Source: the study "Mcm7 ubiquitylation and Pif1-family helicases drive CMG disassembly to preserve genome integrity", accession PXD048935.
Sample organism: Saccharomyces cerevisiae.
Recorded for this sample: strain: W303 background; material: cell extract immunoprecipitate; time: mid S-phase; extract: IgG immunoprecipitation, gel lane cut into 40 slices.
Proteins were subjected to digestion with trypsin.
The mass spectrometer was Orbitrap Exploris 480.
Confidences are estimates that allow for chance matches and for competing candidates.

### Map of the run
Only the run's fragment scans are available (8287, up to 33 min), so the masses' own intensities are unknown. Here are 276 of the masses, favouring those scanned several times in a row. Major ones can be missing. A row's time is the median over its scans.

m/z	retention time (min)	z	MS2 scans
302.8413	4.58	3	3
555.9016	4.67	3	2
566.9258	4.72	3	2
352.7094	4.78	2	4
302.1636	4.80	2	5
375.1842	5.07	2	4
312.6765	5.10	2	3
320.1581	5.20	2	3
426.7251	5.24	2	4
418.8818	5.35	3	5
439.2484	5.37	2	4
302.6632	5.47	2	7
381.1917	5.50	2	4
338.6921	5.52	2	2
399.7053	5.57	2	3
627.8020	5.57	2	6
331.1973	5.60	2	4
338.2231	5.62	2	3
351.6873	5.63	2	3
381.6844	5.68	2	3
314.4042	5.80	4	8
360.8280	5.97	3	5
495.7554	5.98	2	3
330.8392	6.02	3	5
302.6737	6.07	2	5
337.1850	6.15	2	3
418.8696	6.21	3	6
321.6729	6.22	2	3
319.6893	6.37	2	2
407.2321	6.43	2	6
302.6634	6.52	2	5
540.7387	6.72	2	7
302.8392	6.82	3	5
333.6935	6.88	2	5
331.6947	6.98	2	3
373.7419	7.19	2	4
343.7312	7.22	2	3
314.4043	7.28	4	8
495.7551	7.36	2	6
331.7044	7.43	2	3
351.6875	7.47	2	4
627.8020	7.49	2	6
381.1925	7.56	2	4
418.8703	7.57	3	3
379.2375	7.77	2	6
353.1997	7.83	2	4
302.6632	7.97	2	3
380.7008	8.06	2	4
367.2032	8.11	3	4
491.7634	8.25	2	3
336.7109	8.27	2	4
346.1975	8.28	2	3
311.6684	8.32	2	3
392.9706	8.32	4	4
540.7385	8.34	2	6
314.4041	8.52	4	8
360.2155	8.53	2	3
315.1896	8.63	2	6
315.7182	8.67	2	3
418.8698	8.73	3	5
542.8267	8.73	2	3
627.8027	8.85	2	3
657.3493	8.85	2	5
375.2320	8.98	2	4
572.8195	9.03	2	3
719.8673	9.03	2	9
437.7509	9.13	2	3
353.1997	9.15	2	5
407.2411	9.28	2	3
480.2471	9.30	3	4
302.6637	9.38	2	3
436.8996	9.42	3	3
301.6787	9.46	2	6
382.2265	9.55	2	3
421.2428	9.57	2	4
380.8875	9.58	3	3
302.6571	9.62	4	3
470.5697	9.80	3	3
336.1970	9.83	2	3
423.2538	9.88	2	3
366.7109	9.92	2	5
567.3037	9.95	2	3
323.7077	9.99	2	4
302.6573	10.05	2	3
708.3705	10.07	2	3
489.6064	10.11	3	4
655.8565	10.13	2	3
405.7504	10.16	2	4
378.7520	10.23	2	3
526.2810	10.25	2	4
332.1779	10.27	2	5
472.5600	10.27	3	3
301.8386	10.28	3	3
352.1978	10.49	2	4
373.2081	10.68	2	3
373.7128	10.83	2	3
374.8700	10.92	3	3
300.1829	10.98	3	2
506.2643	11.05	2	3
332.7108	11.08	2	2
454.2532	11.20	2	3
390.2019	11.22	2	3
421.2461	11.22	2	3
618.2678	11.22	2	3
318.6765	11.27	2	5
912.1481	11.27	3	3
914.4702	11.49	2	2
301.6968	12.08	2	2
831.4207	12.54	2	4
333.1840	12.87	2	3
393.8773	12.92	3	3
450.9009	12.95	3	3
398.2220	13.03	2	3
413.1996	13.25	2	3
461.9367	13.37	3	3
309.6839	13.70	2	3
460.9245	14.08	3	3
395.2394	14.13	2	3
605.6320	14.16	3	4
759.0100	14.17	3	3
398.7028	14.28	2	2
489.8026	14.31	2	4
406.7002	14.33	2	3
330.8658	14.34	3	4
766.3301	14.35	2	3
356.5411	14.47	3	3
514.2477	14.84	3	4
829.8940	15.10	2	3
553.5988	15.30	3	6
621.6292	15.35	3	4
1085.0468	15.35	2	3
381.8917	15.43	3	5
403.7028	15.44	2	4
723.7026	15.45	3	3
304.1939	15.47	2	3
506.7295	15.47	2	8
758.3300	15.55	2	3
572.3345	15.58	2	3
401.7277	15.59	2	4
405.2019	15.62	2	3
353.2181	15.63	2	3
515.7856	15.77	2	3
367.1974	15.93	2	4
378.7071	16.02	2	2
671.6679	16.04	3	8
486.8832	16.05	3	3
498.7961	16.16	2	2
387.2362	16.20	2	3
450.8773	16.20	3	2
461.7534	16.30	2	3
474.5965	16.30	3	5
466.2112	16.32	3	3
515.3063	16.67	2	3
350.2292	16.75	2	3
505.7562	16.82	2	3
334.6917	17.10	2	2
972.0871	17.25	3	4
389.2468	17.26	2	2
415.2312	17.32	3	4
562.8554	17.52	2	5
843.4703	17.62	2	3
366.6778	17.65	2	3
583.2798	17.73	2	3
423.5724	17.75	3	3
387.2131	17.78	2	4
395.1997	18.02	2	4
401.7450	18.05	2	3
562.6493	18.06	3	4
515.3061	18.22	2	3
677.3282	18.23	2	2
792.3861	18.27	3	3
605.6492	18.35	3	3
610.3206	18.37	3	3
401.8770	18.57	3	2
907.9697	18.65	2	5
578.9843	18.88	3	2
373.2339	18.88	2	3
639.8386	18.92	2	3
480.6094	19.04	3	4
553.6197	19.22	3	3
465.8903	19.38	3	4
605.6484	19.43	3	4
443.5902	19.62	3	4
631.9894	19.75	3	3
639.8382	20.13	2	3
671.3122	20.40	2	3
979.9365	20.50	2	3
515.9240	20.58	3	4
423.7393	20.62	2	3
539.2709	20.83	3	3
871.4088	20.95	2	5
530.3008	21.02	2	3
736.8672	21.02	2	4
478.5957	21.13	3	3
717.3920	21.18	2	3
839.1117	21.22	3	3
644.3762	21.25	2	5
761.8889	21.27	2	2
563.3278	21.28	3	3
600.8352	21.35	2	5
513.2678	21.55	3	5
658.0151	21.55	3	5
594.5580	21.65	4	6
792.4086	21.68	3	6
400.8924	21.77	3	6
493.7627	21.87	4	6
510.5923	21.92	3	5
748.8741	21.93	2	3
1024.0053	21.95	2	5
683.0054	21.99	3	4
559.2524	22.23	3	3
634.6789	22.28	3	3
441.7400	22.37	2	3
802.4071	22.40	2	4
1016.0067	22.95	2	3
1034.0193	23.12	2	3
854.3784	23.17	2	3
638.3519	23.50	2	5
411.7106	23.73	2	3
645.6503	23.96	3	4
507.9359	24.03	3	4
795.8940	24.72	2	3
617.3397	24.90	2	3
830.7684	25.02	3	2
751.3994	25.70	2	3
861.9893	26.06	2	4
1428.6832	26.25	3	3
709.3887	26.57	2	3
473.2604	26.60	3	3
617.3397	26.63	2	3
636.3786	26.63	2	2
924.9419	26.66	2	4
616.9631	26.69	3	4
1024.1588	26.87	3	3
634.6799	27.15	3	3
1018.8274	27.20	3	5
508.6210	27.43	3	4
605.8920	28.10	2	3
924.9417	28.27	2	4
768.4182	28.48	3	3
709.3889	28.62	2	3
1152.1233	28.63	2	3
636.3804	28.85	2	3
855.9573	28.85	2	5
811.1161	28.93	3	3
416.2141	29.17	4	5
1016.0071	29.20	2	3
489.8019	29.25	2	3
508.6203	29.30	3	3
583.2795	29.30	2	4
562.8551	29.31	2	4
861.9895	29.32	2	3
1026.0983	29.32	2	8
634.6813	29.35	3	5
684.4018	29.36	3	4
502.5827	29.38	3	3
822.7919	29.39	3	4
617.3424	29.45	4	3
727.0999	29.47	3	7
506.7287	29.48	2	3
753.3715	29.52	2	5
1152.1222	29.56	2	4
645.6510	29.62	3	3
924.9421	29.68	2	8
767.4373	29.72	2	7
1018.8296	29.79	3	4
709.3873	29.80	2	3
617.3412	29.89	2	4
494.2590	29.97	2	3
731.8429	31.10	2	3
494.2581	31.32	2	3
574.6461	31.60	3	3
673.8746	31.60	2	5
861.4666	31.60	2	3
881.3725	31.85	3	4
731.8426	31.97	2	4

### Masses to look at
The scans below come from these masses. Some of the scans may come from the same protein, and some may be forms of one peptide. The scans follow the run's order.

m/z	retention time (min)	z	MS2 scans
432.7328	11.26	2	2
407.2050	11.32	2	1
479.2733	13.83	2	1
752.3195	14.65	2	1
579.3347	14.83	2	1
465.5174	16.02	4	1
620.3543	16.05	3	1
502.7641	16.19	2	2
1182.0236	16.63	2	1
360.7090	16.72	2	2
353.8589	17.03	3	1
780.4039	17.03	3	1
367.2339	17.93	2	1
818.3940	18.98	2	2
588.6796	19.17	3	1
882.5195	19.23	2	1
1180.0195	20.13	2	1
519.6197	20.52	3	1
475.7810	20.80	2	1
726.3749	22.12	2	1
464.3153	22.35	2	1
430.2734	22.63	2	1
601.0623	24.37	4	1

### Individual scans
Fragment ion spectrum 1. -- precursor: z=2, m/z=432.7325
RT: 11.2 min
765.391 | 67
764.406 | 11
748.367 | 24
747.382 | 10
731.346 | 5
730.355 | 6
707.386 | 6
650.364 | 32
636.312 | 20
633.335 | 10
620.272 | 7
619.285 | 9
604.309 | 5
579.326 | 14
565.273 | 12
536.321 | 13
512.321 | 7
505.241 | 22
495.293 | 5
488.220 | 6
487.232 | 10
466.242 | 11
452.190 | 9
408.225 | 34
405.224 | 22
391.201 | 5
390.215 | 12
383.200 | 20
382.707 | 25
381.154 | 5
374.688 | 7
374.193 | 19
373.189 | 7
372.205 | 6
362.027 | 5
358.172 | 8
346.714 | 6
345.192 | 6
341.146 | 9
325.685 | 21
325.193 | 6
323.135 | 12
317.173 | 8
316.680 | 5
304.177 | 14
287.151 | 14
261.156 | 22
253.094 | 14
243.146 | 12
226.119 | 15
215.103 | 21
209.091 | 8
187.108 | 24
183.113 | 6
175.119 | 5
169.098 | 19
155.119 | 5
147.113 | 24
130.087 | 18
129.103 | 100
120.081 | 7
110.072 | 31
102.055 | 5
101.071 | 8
Peptide call: DVNKFNK (0.70) or DNVKFNK (0.05)
Peak annotations, assuming the first:
immonium F: 120.081
y(1)-H2O: 129.103
y(1)-NH3: 130.087
y(1): 147.113
a(2): 187.108
b(2): 215.103
y(2)-H2O: 243.146
y(2): 261.156
y(5)-NH3++: 317.173
y(5)++: 325.685
y(3)-H2O: 390.215
y(3)-NH3: 391.201
y(3): 408.225
y(4): 536.321
b(5): 604.309
y(5)-NH3: 633.335
y(5): 650.364

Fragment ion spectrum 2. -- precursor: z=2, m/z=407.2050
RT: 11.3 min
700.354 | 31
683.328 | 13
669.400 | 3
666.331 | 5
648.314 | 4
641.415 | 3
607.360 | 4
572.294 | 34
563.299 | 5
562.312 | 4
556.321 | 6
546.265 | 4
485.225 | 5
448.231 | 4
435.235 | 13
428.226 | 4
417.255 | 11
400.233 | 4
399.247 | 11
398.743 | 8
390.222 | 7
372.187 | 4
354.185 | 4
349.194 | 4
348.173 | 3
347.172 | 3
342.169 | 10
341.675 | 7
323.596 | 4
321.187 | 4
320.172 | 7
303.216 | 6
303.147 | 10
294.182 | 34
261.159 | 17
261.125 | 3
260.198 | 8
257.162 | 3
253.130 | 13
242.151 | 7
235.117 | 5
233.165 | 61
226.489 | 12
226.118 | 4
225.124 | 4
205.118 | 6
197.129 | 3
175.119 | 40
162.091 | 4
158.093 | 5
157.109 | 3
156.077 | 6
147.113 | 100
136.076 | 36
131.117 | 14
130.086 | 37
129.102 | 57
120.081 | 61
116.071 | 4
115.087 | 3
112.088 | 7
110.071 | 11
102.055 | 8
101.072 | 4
Peptide call: unidentified

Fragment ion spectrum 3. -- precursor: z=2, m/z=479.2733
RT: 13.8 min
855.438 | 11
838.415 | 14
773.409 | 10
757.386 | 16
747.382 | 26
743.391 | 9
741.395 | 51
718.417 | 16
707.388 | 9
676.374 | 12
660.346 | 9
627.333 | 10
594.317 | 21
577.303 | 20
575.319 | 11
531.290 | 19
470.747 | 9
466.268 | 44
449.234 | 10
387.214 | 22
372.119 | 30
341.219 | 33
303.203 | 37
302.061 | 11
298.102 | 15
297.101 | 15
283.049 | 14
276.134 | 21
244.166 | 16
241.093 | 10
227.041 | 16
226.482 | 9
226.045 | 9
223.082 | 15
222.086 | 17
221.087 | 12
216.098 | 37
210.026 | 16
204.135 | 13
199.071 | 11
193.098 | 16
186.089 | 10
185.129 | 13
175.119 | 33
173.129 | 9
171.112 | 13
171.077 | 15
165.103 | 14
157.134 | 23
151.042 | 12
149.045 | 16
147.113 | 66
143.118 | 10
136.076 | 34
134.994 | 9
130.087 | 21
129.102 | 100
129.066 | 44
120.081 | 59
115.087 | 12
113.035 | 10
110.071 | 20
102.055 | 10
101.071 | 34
Peptide call: LAPTYAPPK (0.99)
Peak annotations:
y(1)-H2O: 129.102
y(1)-NH3: 130.087
immonium Y: 136.076
y(1): 147.113
a(2): 157.134
b(2): 185.129
y(2): 244.166
y(3): 341.219
y(7)++: 387.214
y(5): 575.319
y(6): 676.374

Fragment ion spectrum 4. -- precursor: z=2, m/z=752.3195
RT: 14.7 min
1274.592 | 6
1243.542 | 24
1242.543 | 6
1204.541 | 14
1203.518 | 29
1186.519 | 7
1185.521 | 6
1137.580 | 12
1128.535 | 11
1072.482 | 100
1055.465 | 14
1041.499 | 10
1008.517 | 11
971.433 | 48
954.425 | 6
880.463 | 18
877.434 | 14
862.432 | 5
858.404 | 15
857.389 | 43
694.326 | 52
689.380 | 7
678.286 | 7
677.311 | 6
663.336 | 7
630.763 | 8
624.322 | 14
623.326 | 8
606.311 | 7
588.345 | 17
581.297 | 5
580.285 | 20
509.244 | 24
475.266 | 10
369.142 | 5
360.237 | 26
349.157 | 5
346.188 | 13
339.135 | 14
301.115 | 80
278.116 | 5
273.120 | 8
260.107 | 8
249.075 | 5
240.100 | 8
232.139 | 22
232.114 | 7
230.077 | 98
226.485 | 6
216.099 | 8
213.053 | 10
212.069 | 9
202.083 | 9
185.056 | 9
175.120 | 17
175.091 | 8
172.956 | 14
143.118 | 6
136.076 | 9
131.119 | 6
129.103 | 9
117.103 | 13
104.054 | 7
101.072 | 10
Peptide call: DNAMTNYNAYNGR (0.99)
Peak annotations:
immonium M: 104.054
immonium Y: 136.076
y(1): 175.120
a(2): 202.083
b(2)-H2O: 212.069
b(2)-NH3: 213.053
int TN: 216.099
b(2): 230.077
y(2): 232.139
a(3): 273.120
b(3): 301.115
y(3): 346.188
y(4): 509.244
y(5): 580.285
y(6): 694.326
y(7): 857.389
y(8): 971.433
y(9)-NH3: 1055.465
y(9): 1072.482
y(10)-H2O: 1185.521
y(10)-H2O M+1: 1186.519
y(10): 1203.518

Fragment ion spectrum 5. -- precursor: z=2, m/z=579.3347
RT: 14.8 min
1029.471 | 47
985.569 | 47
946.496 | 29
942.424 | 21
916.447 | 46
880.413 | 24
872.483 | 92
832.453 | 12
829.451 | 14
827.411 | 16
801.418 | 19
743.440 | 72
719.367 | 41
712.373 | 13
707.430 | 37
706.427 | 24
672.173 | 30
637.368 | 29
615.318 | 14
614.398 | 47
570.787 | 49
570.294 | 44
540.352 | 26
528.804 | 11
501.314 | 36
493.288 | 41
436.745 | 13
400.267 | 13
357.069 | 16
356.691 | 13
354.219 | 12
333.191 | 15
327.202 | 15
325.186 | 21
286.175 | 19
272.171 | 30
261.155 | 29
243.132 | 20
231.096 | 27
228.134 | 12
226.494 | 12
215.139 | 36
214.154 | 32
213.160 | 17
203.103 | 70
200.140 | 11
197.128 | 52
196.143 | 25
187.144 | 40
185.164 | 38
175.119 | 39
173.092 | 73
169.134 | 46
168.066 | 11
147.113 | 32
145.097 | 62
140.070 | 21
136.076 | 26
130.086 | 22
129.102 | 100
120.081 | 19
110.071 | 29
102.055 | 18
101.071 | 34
Peptide call: TALEELTKPR (0.90)
Peak annotations:
immonium E: 102.055
a(2): 145.097
b(2): 173.092
y(1): 175.119
y(2): 272.171
b(3): 286.175
int TKP: 327.202
y(3): 400.267
y(7)++: 436.745
y(8)++: 493.288
y(4): 501.314
y(9)++: 528.804
y(5): 614.398
y(6): 743.440
y(7): 872.483
y(8): 985.569

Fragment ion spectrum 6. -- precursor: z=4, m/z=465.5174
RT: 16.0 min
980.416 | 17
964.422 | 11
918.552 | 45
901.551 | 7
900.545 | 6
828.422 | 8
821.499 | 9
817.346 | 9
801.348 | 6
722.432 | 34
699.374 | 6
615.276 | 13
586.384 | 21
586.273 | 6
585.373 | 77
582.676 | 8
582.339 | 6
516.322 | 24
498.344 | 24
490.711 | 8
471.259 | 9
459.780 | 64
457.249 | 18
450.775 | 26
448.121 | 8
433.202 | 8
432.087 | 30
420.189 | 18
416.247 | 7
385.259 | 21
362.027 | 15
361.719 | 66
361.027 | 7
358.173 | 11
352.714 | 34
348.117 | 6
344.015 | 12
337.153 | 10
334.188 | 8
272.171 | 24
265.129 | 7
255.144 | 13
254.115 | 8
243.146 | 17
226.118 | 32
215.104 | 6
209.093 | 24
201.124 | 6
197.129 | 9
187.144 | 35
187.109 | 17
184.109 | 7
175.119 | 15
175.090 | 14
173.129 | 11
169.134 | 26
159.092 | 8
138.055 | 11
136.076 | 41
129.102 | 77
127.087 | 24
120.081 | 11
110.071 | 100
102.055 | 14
Peptide call: NKDVENKIPVHSIIPR (0.99)
Peak annotations:
immonium E: 102.055
immonium H: 110.071
int PV-CO: 169.134
int SI-CO: 173.129
y(1): 175.119
int DV-CO: 187.109
int PV: 197.129
int SI: 201.124
int DV: 215.104
b(2)-NH3: 226.118
b(2): 243.146
y(2)-NH3: 255.144
y(2): 272.171
int PVH: 334.188
y(6)-H2O++: 352.714
b(3): 358.173
y(6)++: 361.719
y(3): 385.259
y(8)-H2O++: 450.775
b(4): 457.249
y(8)++: 459.780
b(8)++: 471.259
y(4): 498.344
y(9)++: 516.322
y(15)+++: 582.339
y(15)+++ M+1: 582.676
y(5): 585.373
y(6): 722.432
y(7): 821.499
b(7): 828.422
y(8)-H2O: 900.545
y(8)-H2O M+1: 901.551
y(8): 918.552

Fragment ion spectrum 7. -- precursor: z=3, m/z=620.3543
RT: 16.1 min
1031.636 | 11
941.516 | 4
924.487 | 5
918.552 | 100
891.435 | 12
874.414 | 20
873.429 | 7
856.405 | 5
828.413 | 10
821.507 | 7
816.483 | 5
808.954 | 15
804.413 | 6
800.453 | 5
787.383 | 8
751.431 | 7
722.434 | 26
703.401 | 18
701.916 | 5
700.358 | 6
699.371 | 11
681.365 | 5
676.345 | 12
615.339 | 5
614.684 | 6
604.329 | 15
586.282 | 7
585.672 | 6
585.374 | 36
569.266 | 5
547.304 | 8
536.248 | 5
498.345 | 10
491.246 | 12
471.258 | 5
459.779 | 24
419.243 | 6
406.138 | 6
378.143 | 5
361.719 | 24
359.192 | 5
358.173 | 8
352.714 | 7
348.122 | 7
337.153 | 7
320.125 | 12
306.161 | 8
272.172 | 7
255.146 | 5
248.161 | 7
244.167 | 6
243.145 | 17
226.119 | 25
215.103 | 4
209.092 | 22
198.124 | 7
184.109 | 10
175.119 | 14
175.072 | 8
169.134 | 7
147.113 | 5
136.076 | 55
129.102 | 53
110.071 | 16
Same neutral mass as scan 6, at another charge and at about the same time. Recurring here: that scan's y(2), y(4), y(5), y(6), y(6)++, y(7), y(8) and y(8)++.
Peptide call: NKDVENKIPVHSIIPR (0.99)
Peak annotations:
immonium H: 110.071
y(1): 175.119
int DV: 215.103
b(2)-NH3: 226.119
b(2): 243.145
y(2)-NH3: 255.146
y(2): 272.172
y(6)-H2O++: 352.714
b(3): 358.173
y(6)++: 361.719
y(8)++: 459.779
b(8)++: 471.258
y(4): 498.345
b(5)-NH3: 569.266
y(5): 585.374
b(5): 586.282
prec-NH3+++: 614.684
b(12)++: 681.365
y(12)++: 701.916
y(6): 722.434
y(14)-NH3++: 800.453
y(14)++: 808.954
y(7): 821.507
b(7): 828.413
y(8): 918.552
b(8)-NH3: 924.487
b(8): 941.516
y(9): 1031.636

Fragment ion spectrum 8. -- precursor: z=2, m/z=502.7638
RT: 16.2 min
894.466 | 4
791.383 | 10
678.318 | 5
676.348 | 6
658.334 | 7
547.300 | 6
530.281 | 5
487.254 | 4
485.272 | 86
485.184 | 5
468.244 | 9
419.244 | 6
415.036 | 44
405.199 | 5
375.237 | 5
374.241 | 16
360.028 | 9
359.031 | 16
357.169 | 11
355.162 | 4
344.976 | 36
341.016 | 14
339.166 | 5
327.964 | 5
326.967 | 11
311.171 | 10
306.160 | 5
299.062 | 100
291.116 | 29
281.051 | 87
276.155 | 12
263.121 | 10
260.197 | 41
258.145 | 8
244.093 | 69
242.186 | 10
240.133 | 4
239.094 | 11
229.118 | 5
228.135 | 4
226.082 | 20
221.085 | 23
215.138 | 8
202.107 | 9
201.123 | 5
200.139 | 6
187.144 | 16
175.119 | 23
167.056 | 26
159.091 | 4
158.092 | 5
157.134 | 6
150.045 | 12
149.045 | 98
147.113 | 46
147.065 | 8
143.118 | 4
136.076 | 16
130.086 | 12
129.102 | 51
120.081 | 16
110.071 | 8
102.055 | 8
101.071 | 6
Peptide call: no confident match

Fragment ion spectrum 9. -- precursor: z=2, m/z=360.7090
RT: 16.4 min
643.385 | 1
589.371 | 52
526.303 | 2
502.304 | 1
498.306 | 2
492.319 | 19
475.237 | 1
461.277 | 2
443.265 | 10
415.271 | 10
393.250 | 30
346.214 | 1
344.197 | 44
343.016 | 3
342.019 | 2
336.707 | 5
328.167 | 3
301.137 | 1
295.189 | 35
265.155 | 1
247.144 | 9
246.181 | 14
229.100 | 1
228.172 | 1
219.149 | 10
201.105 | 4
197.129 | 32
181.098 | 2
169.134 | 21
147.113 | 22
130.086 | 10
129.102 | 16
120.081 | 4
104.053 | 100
Peptide call: no reliable match

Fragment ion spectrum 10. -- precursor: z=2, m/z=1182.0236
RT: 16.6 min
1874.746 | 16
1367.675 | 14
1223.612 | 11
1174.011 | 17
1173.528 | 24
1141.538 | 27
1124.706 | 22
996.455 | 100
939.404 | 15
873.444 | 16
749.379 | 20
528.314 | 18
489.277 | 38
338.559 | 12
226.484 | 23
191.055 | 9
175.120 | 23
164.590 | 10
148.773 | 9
Peptide call: unassigned

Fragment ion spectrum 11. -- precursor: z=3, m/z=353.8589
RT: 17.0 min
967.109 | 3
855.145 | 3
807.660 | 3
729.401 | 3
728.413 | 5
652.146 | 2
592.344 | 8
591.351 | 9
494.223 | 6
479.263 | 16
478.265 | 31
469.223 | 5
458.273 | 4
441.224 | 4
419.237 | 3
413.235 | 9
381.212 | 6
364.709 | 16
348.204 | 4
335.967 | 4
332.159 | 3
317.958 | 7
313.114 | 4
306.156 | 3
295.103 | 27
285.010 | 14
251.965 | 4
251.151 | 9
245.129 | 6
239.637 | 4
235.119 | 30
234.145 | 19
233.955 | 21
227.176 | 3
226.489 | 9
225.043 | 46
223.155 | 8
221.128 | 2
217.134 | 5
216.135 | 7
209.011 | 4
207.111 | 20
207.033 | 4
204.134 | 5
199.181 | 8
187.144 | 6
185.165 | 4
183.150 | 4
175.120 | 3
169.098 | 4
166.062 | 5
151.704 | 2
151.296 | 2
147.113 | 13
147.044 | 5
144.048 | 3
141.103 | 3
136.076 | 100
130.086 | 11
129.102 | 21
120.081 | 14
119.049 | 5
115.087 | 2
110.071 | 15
Peptide call: YAPHLPFSK (0.99)
Peak annotations:
immonium H: 110.071
immonium F: 120.081
y(1)-H2O: 129.102
y(1)-NH3: 130.086
immonium Y: 136.076
int AP-CO: 141.103
y(1): 147.113
int AP: 169.098
a(2): 207.111
y(2)-H2O: 216.135
int PF-CO: 217.134
int HL-CO: 223.155
y(2): 234.145
int PH: 235.119
y(4)++: 239.637
int PF: 245.129
int HL: 251.151
int APH: 306.156
b(3): 332.159
int PHL: 348.204
y(6)++: 364.709
y(3): 381.212
y(7)++: 413.235
int APHL: 419.237
a(4): 441.224
b(4): 469.223
y(4): 478.265
y(5): 591.351
y(6): 728.413

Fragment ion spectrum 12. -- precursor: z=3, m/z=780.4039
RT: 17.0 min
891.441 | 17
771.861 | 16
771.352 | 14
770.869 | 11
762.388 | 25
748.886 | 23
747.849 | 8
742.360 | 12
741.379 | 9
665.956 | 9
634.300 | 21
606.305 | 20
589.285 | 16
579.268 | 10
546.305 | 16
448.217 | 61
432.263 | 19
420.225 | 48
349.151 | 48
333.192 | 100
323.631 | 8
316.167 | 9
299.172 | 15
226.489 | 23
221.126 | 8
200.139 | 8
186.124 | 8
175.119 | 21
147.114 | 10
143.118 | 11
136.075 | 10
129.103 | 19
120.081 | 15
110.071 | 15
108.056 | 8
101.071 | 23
Peptide call: no peptide assigned

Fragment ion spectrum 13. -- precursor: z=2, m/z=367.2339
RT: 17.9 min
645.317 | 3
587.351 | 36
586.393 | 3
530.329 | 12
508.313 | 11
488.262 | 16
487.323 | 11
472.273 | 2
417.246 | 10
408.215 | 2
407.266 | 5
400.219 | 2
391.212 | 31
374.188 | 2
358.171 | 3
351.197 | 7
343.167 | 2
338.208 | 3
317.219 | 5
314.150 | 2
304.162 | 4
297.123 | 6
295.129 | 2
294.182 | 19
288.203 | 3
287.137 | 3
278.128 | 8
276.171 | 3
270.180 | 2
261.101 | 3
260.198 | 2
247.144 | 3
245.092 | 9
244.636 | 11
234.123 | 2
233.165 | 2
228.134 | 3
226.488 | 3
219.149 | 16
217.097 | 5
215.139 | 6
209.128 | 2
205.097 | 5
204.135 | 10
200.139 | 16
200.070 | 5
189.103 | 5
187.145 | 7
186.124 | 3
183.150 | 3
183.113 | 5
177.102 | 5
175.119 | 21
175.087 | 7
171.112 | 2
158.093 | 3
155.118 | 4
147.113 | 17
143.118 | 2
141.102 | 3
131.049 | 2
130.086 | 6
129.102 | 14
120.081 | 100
Peptide call: FVGLIGK (0.98)
Peak annotations:
immonium F: 120.081
y(1)-H2O: 129.102
y(1)-NH3: 130.086
int GL-CO: 143.118
y(1): 147.113
int GL: 171.112
y(2)-H2O: 186.124
y(2): 204.135
a(2): 219.149
b(2): 247.144
int VGL: 270.180
a(3): 276.171
b(3): 304.162
y(3): 317.219
b(4): 417.246
y(5): 487.323
b(5): 530.329
y(6): 586.393
b(6): 587.351

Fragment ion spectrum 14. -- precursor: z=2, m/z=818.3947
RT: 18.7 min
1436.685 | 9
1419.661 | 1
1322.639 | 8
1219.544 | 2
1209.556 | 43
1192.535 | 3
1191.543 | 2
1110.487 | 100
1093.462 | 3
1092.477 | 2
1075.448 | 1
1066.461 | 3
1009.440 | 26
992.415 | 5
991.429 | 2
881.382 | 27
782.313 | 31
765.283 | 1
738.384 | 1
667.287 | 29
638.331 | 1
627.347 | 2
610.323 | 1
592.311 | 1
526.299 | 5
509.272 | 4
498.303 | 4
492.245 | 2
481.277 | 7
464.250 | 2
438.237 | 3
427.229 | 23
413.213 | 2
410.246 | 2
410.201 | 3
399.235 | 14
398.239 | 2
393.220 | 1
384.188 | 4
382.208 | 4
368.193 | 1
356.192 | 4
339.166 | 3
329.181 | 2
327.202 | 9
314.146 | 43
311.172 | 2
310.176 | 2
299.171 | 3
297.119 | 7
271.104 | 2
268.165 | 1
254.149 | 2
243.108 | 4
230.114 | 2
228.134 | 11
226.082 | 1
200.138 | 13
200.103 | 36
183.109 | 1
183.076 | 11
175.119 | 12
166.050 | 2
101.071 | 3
Peptide call: unknown

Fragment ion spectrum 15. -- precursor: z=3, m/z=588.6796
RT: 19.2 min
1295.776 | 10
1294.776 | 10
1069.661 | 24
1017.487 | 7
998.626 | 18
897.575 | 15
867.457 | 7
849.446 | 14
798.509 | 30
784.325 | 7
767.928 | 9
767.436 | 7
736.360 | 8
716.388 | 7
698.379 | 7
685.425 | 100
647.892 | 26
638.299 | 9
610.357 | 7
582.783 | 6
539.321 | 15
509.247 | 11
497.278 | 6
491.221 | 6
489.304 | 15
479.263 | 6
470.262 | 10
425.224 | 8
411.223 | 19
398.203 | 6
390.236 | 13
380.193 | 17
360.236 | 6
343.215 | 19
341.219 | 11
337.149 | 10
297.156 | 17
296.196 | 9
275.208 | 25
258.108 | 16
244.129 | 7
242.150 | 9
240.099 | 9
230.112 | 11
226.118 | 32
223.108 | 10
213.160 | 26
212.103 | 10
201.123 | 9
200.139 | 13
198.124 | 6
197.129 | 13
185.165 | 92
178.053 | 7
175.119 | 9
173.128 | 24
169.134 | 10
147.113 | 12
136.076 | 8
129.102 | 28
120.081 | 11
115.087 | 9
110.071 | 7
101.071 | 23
Peptide call: VIQEPQATVLPVVDKK (0.99)
Peak annotations:
immonium Q: 101.071
y(1)-H2O: 129.102
y(1): 147.113
int PV-CO: 169.134
int TV-CO: 173.128
a(2): 185.165
int PV: 197.129
int PQ-CO: 198.124
int TV: 201.123
b(2): 213.160
int PQ: 226.118
int QE-CO: 230.112
int QE-H2O: 240.099
int IQ: 242.150
int DK: 244.129
int QE: 258.108
y(2): 275.208
int PVV: 296.196
int PQA: 297.156
b(3): 341.219
y(6)++: 343.215
y(3): 390.236
int PQAT: 398.203
int PVVD: 411.223
b(4): 470.262
y(4): 489.304
int PVVDK: 539.321
int PQATVL: 610.357
y(12)++: 647.892
y(6): 685.425
y(14)-H2O++: 767.436
y(14)-NH3++: 767.928
y(7): 798.509
b(8)-H2O: 849.446
b(8): 867.457
y(8): 897.575
y(9): 998.626
y(10): 1069.661
y(12): 1294.776
y(12) M+1: 1295.776

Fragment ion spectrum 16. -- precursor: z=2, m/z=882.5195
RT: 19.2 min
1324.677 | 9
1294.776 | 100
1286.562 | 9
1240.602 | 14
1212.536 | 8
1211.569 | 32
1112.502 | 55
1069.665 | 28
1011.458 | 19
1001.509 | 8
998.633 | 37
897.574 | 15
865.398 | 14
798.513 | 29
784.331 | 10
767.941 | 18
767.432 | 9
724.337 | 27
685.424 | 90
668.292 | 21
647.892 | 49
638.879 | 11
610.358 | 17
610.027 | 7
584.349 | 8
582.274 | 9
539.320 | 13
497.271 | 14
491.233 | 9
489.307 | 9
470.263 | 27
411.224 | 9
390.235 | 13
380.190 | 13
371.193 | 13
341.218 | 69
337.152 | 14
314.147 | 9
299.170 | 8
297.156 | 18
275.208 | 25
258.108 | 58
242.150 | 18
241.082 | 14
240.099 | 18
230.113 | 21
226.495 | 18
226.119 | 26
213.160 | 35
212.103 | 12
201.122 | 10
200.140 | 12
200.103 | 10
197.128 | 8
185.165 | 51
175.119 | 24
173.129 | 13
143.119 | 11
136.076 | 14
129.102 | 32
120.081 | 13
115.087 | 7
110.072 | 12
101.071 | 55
Same neutral mass as scan 15, at another charge and at about the same time. Recurring here: scan 15's y(4), y(6), y(7), y(8), y(9), y(10), y(12) and y(12)++.
Peptide call: VIQEPQATVLPVVDKK (0.99)
Peak annotations:
immonium Q: 101.071
y(1)-H2O: 129.102
int TV-CO: 173.129
a(2): 185.165
int PV: 197.128
int QA: 200.103
int TV: 201.122
b(2): 213.160
int PQ: 226.119
int QE-CO: 230.113
int QE-H2O: 240.099
int IQ: 242.150
int QE: 258.108
y(2): 275.208
int PQA: 297.156
b(3): 341.218
int IQE: 371.193
y(3): 390.235
int PVVD: 411.224
b(4): 470.263
y(4): 489.307
int PQATV: 497.271
int PVVDK: 539.320
int PQATVL: 610.358
y(12)-H2O++: 638.879
y(12)++: 647.892
y(6): 685.424
y(14)-H2O++: 767.432
y(7): 798.513
y(8): 897.574
y(9): 998.633
y(10): 1069.665
y(12): 1294.776

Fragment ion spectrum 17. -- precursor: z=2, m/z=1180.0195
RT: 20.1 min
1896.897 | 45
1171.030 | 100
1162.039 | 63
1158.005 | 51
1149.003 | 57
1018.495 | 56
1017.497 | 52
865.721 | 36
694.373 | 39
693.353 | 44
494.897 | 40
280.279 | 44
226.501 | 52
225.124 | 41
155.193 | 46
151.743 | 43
Peptide call: unknown

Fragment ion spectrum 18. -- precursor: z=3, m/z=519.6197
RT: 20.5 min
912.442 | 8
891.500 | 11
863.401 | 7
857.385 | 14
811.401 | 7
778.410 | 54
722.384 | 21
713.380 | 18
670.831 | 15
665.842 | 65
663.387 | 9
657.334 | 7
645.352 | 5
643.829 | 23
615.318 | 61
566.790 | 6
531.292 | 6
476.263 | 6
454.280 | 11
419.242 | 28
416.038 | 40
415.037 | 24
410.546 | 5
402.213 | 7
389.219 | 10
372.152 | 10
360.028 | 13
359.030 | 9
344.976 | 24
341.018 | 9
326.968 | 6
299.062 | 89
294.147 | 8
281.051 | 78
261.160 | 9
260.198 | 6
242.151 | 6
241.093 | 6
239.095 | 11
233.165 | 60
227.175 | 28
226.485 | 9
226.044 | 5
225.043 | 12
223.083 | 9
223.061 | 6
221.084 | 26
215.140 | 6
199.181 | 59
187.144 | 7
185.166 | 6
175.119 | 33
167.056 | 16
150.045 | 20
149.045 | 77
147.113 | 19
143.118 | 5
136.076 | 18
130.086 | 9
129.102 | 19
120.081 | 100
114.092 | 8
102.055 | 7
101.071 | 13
Peptide call: LLTPLRDEAEPFR (0.99)
Peak annotations:
immonium E: 102.055
immonium F: 120.081
y(1): 175.119
a(2): 199.181
b(2): 227.175
y(3)-NH3: 402.213
y(10)+++: 410.546
y(3): 419.242
y(9)++: 566.790
y(10)++: 615.318
y(11)-NH3++: 657.334
y(11)++: 665.842
y(12)-H2O++: 713.380
y(12)++: 722.384

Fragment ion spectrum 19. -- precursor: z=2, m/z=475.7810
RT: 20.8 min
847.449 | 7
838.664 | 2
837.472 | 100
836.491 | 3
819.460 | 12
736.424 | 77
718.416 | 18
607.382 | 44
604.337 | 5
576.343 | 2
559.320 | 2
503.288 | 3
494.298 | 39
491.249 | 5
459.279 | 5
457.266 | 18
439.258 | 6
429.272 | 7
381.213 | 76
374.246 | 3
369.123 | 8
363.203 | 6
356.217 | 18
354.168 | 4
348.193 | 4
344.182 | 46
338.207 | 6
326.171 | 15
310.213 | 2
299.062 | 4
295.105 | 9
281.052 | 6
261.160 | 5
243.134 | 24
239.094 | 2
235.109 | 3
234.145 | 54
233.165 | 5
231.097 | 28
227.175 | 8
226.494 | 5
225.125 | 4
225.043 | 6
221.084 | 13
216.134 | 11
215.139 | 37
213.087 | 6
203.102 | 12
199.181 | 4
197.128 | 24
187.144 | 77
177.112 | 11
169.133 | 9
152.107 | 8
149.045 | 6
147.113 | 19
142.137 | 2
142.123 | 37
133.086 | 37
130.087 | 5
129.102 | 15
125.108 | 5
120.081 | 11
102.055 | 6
Peptide call: TELISFLK (0.55)
Peak annotations:
immonium E: 102.055
immonium F: 120.081
y(1)-H2O: 129.102
y(1)-NH3: 130.087
y(1): 147.113
a(2): 203.102
b(2)-H2O: 213.087
b(2): 231.097
b(3)-H2O: 326.171
int ELI-H2O: 338.207
b(3): 344.182
int ISF: 348.193
int ELI: 356.217
a(4): 429.272
b(4)-H2O: 439.258
b(4): 457.266
y(4): 494.298
y(5): 607.382

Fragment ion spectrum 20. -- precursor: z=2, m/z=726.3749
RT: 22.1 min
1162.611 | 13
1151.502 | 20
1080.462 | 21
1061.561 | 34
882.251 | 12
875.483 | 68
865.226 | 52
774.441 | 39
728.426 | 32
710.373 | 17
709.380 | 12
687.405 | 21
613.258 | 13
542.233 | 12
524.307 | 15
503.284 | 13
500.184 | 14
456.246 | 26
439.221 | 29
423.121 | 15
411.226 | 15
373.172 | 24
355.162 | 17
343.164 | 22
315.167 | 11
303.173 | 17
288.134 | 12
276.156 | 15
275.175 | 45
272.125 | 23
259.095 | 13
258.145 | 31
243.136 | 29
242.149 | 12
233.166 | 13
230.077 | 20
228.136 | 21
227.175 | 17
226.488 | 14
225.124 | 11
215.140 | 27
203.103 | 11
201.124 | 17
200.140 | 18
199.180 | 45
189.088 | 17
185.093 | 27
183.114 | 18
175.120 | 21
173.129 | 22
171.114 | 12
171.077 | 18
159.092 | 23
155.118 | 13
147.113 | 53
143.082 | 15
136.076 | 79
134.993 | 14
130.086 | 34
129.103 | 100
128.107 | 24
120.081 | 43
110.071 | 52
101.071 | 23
Peptide call: STTTWTSALDLQK (0.99)
Peak annotations:
immonium Q: 101.071
y(1)-H2O: 129.103
y(1)-NH3: 130.086
y(1): 147.113
immonium W: 159.092
b(2)-H2O: 171.077
b(2): 189.088
y(2)-NH3: 258.145
b(3)-H2O: 272.125
y(2): 275.175
b(4)-H2O: 373.172
y(4): 503.284
y(6): 687.405
y(7): 774.441
y(8): 875.483
y(9): 1061.561
y(10): 1162.611

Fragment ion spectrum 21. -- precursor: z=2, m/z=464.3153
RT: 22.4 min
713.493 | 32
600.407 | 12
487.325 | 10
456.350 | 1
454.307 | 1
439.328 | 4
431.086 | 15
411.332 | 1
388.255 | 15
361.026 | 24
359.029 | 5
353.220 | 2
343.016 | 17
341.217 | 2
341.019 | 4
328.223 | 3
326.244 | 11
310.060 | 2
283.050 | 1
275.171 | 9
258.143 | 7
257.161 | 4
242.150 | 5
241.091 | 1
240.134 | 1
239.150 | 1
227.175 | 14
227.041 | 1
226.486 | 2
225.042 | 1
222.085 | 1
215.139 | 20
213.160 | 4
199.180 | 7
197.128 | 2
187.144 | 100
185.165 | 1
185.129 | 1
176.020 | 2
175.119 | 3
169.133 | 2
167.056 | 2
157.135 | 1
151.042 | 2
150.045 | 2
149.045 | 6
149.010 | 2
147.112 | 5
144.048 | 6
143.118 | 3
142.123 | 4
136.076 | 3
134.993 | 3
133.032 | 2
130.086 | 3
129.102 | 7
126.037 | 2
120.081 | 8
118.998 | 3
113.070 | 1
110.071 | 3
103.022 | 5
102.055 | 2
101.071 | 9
Peptide call: TILLVLQK (0.99)
Peak annotations:
immonium Q: 101.071
y(1)-H2O: 129.102
y(1)-NH3: 130.086
y(1): 147.112
int LV-CO: 185.165
a(2): 187.144
b(2)-H2O: 197.128
int IL-CO: 199.180
int LV: 213.160
b(2): 215.139
int IL: 227.175
int LQ: 242.150
y(2)-H2O: 257.161
y(2)-NH3: 258.143
y(2): 275.171
int LLV: 326.244
b(3): 328.223
int VLQ: 341.217
y(3): 388.255
int ILLV: 439.328
y(4): 487.325
y(5): 600.407
y(6): 713.493

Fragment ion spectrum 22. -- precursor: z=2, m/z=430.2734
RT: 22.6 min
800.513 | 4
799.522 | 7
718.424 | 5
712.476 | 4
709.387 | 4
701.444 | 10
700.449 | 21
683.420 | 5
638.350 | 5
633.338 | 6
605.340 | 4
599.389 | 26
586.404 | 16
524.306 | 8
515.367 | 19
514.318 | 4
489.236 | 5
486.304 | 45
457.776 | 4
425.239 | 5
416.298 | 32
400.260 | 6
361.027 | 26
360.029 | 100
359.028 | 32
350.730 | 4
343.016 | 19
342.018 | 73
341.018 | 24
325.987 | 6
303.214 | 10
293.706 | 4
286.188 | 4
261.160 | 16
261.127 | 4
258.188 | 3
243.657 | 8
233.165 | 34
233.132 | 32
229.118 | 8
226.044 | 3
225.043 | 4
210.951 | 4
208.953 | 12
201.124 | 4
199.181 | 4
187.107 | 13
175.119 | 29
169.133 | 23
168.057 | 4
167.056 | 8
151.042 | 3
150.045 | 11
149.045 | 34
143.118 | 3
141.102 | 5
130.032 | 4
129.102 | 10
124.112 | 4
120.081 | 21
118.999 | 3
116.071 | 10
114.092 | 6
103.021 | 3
Peptide call: FIIPITR (0.90)
Peak annotations:
immonium F: 120.081
y(1): 175.119
a(2): 233.165
y(4)++: 243.657
b(2): 261.160
y(4): 486.304
y(5): 599.389
y(6): 712.476

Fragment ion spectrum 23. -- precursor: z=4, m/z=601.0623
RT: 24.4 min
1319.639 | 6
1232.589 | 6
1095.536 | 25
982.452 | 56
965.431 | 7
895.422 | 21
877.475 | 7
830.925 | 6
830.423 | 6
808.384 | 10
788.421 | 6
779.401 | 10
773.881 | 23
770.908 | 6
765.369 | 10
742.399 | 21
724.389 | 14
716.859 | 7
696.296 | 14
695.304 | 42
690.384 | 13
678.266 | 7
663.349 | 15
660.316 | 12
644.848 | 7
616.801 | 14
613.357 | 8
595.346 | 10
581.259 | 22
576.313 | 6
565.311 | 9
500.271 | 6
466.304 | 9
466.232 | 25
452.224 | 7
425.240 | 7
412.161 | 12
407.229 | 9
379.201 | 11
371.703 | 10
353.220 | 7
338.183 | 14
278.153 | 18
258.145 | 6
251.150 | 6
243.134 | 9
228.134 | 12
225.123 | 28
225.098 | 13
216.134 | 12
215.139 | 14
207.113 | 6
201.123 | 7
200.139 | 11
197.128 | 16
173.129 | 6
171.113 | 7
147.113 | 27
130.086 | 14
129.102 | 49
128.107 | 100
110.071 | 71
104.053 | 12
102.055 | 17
Peptide call: ELGISLEHPYGKEVEVLMETK (0.90)
Peak annotations:
a(1): 102.055
immonium M: 104.053
immonium H: 110.071
y(1)-H2O: 129.102
y(1)-NH3: 130.086
y(1): 147.113
a(2): 215.139
b(2)-H2O: 225.123
b(2): 243.134
int GIS: 258.145
b(5): 500.271
b(6)-H2O: 595.346
b(6): 613.357
b(7)-H2O: 724.389
b(7): 742.399
y(14)++: 830.423
y(14)++ M+1: 830.925

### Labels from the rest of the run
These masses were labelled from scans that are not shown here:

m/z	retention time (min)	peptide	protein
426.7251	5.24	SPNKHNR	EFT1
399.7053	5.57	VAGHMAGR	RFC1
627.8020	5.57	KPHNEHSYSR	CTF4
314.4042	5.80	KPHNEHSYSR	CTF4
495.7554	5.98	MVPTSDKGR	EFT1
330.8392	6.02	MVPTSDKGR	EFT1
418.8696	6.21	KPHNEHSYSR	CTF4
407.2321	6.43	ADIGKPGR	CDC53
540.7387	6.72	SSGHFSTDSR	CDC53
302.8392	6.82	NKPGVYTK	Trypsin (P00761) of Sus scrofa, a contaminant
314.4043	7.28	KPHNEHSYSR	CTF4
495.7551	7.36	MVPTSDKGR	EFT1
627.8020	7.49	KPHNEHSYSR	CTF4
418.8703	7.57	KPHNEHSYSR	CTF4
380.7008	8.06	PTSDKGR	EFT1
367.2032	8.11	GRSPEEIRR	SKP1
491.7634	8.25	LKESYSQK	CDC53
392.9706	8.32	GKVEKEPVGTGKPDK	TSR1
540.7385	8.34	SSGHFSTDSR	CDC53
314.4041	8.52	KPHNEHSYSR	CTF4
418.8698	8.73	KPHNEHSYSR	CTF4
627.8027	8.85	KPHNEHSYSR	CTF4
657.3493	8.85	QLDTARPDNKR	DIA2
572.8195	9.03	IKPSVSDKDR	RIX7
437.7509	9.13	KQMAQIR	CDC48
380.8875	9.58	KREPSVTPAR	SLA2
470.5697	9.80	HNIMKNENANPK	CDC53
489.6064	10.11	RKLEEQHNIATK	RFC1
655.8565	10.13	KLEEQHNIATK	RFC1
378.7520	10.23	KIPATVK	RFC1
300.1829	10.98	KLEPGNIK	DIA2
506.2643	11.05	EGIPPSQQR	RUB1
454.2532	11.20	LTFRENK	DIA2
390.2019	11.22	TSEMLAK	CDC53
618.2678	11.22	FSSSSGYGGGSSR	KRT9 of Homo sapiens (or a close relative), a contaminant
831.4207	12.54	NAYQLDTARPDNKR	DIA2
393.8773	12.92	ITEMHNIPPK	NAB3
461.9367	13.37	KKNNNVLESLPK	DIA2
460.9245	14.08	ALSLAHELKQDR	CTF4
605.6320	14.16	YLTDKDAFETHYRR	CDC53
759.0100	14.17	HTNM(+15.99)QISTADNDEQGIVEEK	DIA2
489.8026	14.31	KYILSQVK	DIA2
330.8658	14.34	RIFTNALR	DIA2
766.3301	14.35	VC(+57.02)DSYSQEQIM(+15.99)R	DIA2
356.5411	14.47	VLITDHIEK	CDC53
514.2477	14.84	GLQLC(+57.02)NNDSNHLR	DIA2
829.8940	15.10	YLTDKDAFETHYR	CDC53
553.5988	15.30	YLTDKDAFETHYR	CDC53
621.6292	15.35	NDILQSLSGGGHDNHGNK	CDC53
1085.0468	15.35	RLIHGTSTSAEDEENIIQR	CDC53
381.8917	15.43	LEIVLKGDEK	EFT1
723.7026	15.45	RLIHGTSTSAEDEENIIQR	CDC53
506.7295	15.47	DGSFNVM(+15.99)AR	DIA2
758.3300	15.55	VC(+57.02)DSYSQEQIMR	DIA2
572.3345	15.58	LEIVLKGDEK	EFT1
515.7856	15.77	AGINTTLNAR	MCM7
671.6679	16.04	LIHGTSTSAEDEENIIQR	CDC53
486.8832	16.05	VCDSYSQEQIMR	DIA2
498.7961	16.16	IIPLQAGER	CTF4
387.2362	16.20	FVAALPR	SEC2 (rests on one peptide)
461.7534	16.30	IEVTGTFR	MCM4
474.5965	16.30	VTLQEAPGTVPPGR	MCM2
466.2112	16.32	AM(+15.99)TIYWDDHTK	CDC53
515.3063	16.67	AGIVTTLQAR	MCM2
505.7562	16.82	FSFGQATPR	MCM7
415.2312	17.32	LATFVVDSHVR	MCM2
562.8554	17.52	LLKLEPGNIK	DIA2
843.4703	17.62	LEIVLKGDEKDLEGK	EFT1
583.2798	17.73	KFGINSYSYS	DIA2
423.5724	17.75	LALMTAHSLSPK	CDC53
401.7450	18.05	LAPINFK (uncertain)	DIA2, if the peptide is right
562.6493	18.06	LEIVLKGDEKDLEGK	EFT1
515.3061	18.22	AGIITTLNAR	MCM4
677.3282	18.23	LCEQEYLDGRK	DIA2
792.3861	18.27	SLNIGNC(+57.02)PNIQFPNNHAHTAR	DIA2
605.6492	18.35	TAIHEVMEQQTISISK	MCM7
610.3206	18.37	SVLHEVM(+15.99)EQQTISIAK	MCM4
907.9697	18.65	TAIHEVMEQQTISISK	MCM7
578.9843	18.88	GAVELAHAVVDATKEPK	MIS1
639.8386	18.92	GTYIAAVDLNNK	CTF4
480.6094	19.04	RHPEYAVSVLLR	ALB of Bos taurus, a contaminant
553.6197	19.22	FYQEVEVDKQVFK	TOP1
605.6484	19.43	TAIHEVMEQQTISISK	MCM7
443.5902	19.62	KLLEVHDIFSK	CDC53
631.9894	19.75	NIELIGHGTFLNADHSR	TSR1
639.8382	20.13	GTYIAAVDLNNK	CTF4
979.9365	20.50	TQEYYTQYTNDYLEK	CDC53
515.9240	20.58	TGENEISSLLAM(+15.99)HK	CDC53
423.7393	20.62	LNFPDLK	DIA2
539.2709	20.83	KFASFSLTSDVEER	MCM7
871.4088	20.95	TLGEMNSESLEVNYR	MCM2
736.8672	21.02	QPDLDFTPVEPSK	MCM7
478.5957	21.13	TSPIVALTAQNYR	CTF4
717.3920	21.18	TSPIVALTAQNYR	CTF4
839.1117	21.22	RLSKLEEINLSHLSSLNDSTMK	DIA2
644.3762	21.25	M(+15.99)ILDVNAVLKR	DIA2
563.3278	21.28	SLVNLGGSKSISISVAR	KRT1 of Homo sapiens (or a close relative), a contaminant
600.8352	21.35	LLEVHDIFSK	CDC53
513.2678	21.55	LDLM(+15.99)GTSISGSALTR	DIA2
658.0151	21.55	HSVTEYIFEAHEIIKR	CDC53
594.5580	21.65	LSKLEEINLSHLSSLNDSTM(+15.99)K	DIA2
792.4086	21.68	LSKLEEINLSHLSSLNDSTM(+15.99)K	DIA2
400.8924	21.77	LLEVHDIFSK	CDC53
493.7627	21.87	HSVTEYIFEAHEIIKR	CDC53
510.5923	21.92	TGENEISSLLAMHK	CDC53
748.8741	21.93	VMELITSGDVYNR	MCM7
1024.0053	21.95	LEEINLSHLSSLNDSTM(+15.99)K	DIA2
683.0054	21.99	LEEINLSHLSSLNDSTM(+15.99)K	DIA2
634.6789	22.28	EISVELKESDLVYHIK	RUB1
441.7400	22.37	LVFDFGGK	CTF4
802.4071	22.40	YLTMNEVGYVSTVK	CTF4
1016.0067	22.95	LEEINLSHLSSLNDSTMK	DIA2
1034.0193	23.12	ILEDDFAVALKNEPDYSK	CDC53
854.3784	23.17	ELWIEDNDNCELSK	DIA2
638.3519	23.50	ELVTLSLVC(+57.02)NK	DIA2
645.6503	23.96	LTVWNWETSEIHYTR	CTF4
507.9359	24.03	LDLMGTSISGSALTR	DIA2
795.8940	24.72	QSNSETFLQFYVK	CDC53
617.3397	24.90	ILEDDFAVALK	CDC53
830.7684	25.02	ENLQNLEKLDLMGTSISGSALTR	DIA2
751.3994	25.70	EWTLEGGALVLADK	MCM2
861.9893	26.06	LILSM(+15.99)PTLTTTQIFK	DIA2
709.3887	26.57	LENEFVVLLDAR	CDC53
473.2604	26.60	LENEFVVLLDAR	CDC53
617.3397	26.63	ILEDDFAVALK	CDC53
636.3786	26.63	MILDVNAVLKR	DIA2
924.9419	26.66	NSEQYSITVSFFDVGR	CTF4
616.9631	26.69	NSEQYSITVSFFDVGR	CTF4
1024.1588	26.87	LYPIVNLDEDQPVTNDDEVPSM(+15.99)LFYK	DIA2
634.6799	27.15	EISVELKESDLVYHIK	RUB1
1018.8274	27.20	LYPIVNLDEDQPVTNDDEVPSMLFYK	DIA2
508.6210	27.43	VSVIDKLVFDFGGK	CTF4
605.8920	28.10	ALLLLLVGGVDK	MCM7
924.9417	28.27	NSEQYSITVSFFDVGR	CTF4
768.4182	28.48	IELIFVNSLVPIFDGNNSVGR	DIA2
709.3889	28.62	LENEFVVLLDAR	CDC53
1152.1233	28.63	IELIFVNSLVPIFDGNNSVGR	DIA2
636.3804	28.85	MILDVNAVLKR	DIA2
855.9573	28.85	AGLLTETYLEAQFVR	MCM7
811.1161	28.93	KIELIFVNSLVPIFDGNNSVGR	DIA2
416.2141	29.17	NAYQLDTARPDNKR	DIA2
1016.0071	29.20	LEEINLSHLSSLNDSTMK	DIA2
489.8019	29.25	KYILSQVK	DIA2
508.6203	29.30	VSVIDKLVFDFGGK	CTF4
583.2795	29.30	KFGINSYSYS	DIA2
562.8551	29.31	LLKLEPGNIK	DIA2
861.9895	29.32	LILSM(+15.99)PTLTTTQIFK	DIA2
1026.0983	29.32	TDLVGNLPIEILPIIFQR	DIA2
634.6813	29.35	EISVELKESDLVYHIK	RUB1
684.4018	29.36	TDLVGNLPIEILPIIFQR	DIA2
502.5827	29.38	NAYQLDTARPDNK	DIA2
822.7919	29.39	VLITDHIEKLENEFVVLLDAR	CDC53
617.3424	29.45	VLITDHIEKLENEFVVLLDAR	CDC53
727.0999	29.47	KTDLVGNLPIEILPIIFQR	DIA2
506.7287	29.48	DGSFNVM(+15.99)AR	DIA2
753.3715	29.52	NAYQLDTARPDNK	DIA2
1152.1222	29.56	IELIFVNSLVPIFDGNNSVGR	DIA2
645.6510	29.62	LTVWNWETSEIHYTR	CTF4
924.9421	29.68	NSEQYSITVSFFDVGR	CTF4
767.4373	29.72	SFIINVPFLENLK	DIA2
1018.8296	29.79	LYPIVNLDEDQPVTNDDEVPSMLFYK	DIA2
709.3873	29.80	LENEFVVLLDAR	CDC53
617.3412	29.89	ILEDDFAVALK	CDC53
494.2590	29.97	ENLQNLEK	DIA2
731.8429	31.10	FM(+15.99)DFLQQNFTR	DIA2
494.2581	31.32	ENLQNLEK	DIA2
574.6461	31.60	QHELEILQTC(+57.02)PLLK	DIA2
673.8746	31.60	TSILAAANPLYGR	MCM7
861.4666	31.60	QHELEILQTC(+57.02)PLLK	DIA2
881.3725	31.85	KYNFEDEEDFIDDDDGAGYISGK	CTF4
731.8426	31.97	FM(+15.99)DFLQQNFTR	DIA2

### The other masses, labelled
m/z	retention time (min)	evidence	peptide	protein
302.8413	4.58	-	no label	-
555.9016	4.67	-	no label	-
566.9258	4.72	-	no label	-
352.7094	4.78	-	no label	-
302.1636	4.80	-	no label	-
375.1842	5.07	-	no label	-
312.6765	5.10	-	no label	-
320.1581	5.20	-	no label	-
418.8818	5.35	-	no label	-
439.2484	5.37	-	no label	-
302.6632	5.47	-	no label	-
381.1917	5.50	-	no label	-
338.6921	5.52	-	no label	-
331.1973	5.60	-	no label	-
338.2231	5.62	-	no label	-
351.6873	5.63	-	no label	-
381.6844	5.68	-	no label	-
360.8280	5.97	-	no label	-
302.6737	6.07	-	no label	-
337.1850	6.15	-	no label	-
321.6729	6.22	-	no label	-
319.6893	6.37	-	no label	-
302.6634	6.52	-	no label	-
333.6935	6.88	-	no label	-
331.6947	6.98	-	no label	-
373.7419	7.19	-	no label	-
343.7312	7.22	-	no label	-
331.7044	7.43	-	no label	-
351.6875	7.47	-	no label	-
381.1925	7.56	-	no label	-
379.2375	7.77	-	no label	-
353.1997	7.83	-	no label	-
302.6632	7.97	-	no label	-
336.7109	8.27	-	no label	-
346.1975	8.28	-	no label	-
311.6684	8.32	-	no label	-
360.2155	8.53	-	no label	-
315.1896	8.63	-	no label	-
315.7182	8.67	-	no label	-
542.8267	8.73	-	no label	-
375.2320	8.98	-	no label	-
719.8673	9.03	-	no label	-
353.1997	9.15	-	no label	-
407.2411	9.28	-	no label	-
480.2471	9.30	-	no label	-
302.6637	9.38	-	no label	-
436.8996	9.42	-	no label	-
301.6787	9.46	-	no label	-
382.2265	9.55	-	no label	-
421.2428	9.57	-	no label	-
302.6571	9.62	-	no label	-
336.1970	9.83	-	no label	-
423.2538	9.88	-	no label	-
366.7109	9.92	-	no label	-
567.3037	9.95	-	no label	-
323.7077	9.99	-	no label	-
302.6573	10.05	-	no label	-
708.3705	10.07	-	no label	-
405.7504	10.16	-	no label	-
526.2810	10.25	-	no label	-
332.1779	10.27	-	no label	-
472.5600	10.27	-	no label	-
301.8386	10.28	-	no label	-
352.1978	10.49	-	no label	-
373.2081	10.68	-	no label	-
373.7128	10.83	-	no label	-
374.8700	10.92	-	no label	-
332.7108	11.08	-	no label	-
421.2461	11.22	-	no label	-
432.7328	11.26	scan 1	DVNKFNK (uncertain)	-
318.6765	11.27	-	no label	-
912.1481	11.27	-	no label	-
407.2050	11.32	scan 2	no label	-
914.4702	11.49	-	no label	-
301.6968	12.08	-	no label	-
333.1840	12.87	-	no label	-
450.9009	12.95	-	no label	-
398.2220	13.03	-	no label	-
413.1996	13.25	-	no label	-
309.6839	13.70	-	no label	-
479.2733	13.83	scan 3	LAPTYAPPK	HSH155
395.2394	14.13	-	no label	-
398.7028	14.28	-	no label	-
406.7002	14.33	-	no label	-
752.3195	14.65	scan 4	DNAMTNYNAYNGR	UBP3
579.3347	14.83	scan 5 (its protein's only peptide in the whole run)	TALEELTKPR	FAP1 (rests on one peptide)
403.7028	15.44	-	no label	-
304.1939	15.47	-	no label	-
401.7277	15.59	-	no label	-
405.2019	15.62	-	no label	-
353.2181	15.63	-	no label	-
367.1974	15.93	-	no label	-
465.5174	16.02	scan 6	NKDVENKIPVHSIIPR	UBP3
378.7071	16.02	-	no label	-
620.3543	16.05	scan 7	NKDVENKIPVHSIIPR	UBP3
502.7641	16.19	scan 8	no label	-
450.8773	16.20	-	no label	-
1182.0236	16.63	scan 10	no label	-
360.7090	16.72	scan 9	no label	-
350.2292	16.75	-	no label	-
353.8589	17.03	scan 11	YAPHLPFSK	SWI3
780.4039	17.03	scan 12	no label	-
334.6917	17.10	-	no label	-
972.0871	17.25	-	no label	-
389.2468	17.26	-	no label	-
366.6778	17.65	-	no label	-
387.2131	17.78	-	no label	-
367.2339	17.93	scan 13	FVGLIGK	HSH155
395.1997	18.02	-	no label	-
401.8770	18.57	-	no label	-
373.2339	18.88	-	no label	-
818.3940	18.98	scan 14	no label	-
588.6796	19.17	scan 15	VIQEPQATVLPVVDKK	UBP3
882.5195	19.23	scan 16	VIQEPQATVLPVVDKK	UBP3
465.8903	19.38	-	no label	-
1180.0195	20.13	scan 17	no label	-
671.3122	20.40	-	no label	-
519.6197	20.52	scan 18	LLTPLRDEAEPFR	HSH155
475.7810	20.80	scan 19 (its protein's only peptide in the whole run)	TELISFLK (uncertain)	SHE4, if the peptide is right (rests on one peptide)
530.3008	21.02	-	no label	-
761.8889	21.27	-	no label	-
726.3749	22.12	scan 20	STTTWTSALDLQK	RDH54
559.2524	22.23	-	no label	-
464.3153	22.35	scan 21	TILLVLQK	HSH155
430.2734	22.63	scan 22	FIIPITR	RDH54
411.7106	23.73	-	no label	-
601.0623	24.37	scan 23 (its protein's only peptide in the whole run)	ELGISLEHPYGKEVEVLMETK	SNU114 (rests on one peptide)
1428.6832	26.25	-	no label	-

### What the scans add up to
- Scans 3, 13, 18 and 21: 4 peptides of U2 snRNP component HSH155 (HSH155, P49955). These scans cover residues 456-463, 522-534 and 707-722 of its 971 residues.
- Scans 4, 6, 7, 15 and 16: 3 peptides of Ubiquitin carboxyl-terminal hydrolase 3 (UBP3, Q01477). These scans cover residues 309-324, 445-460 and 794-806 of its 912 residues.
- Scans 20 and 22: 2 peptides of DNA repair and recombination protein RDH54 (RDH54, P38086). These scans cover residues 533-539 and 880-892 of its 958 residues.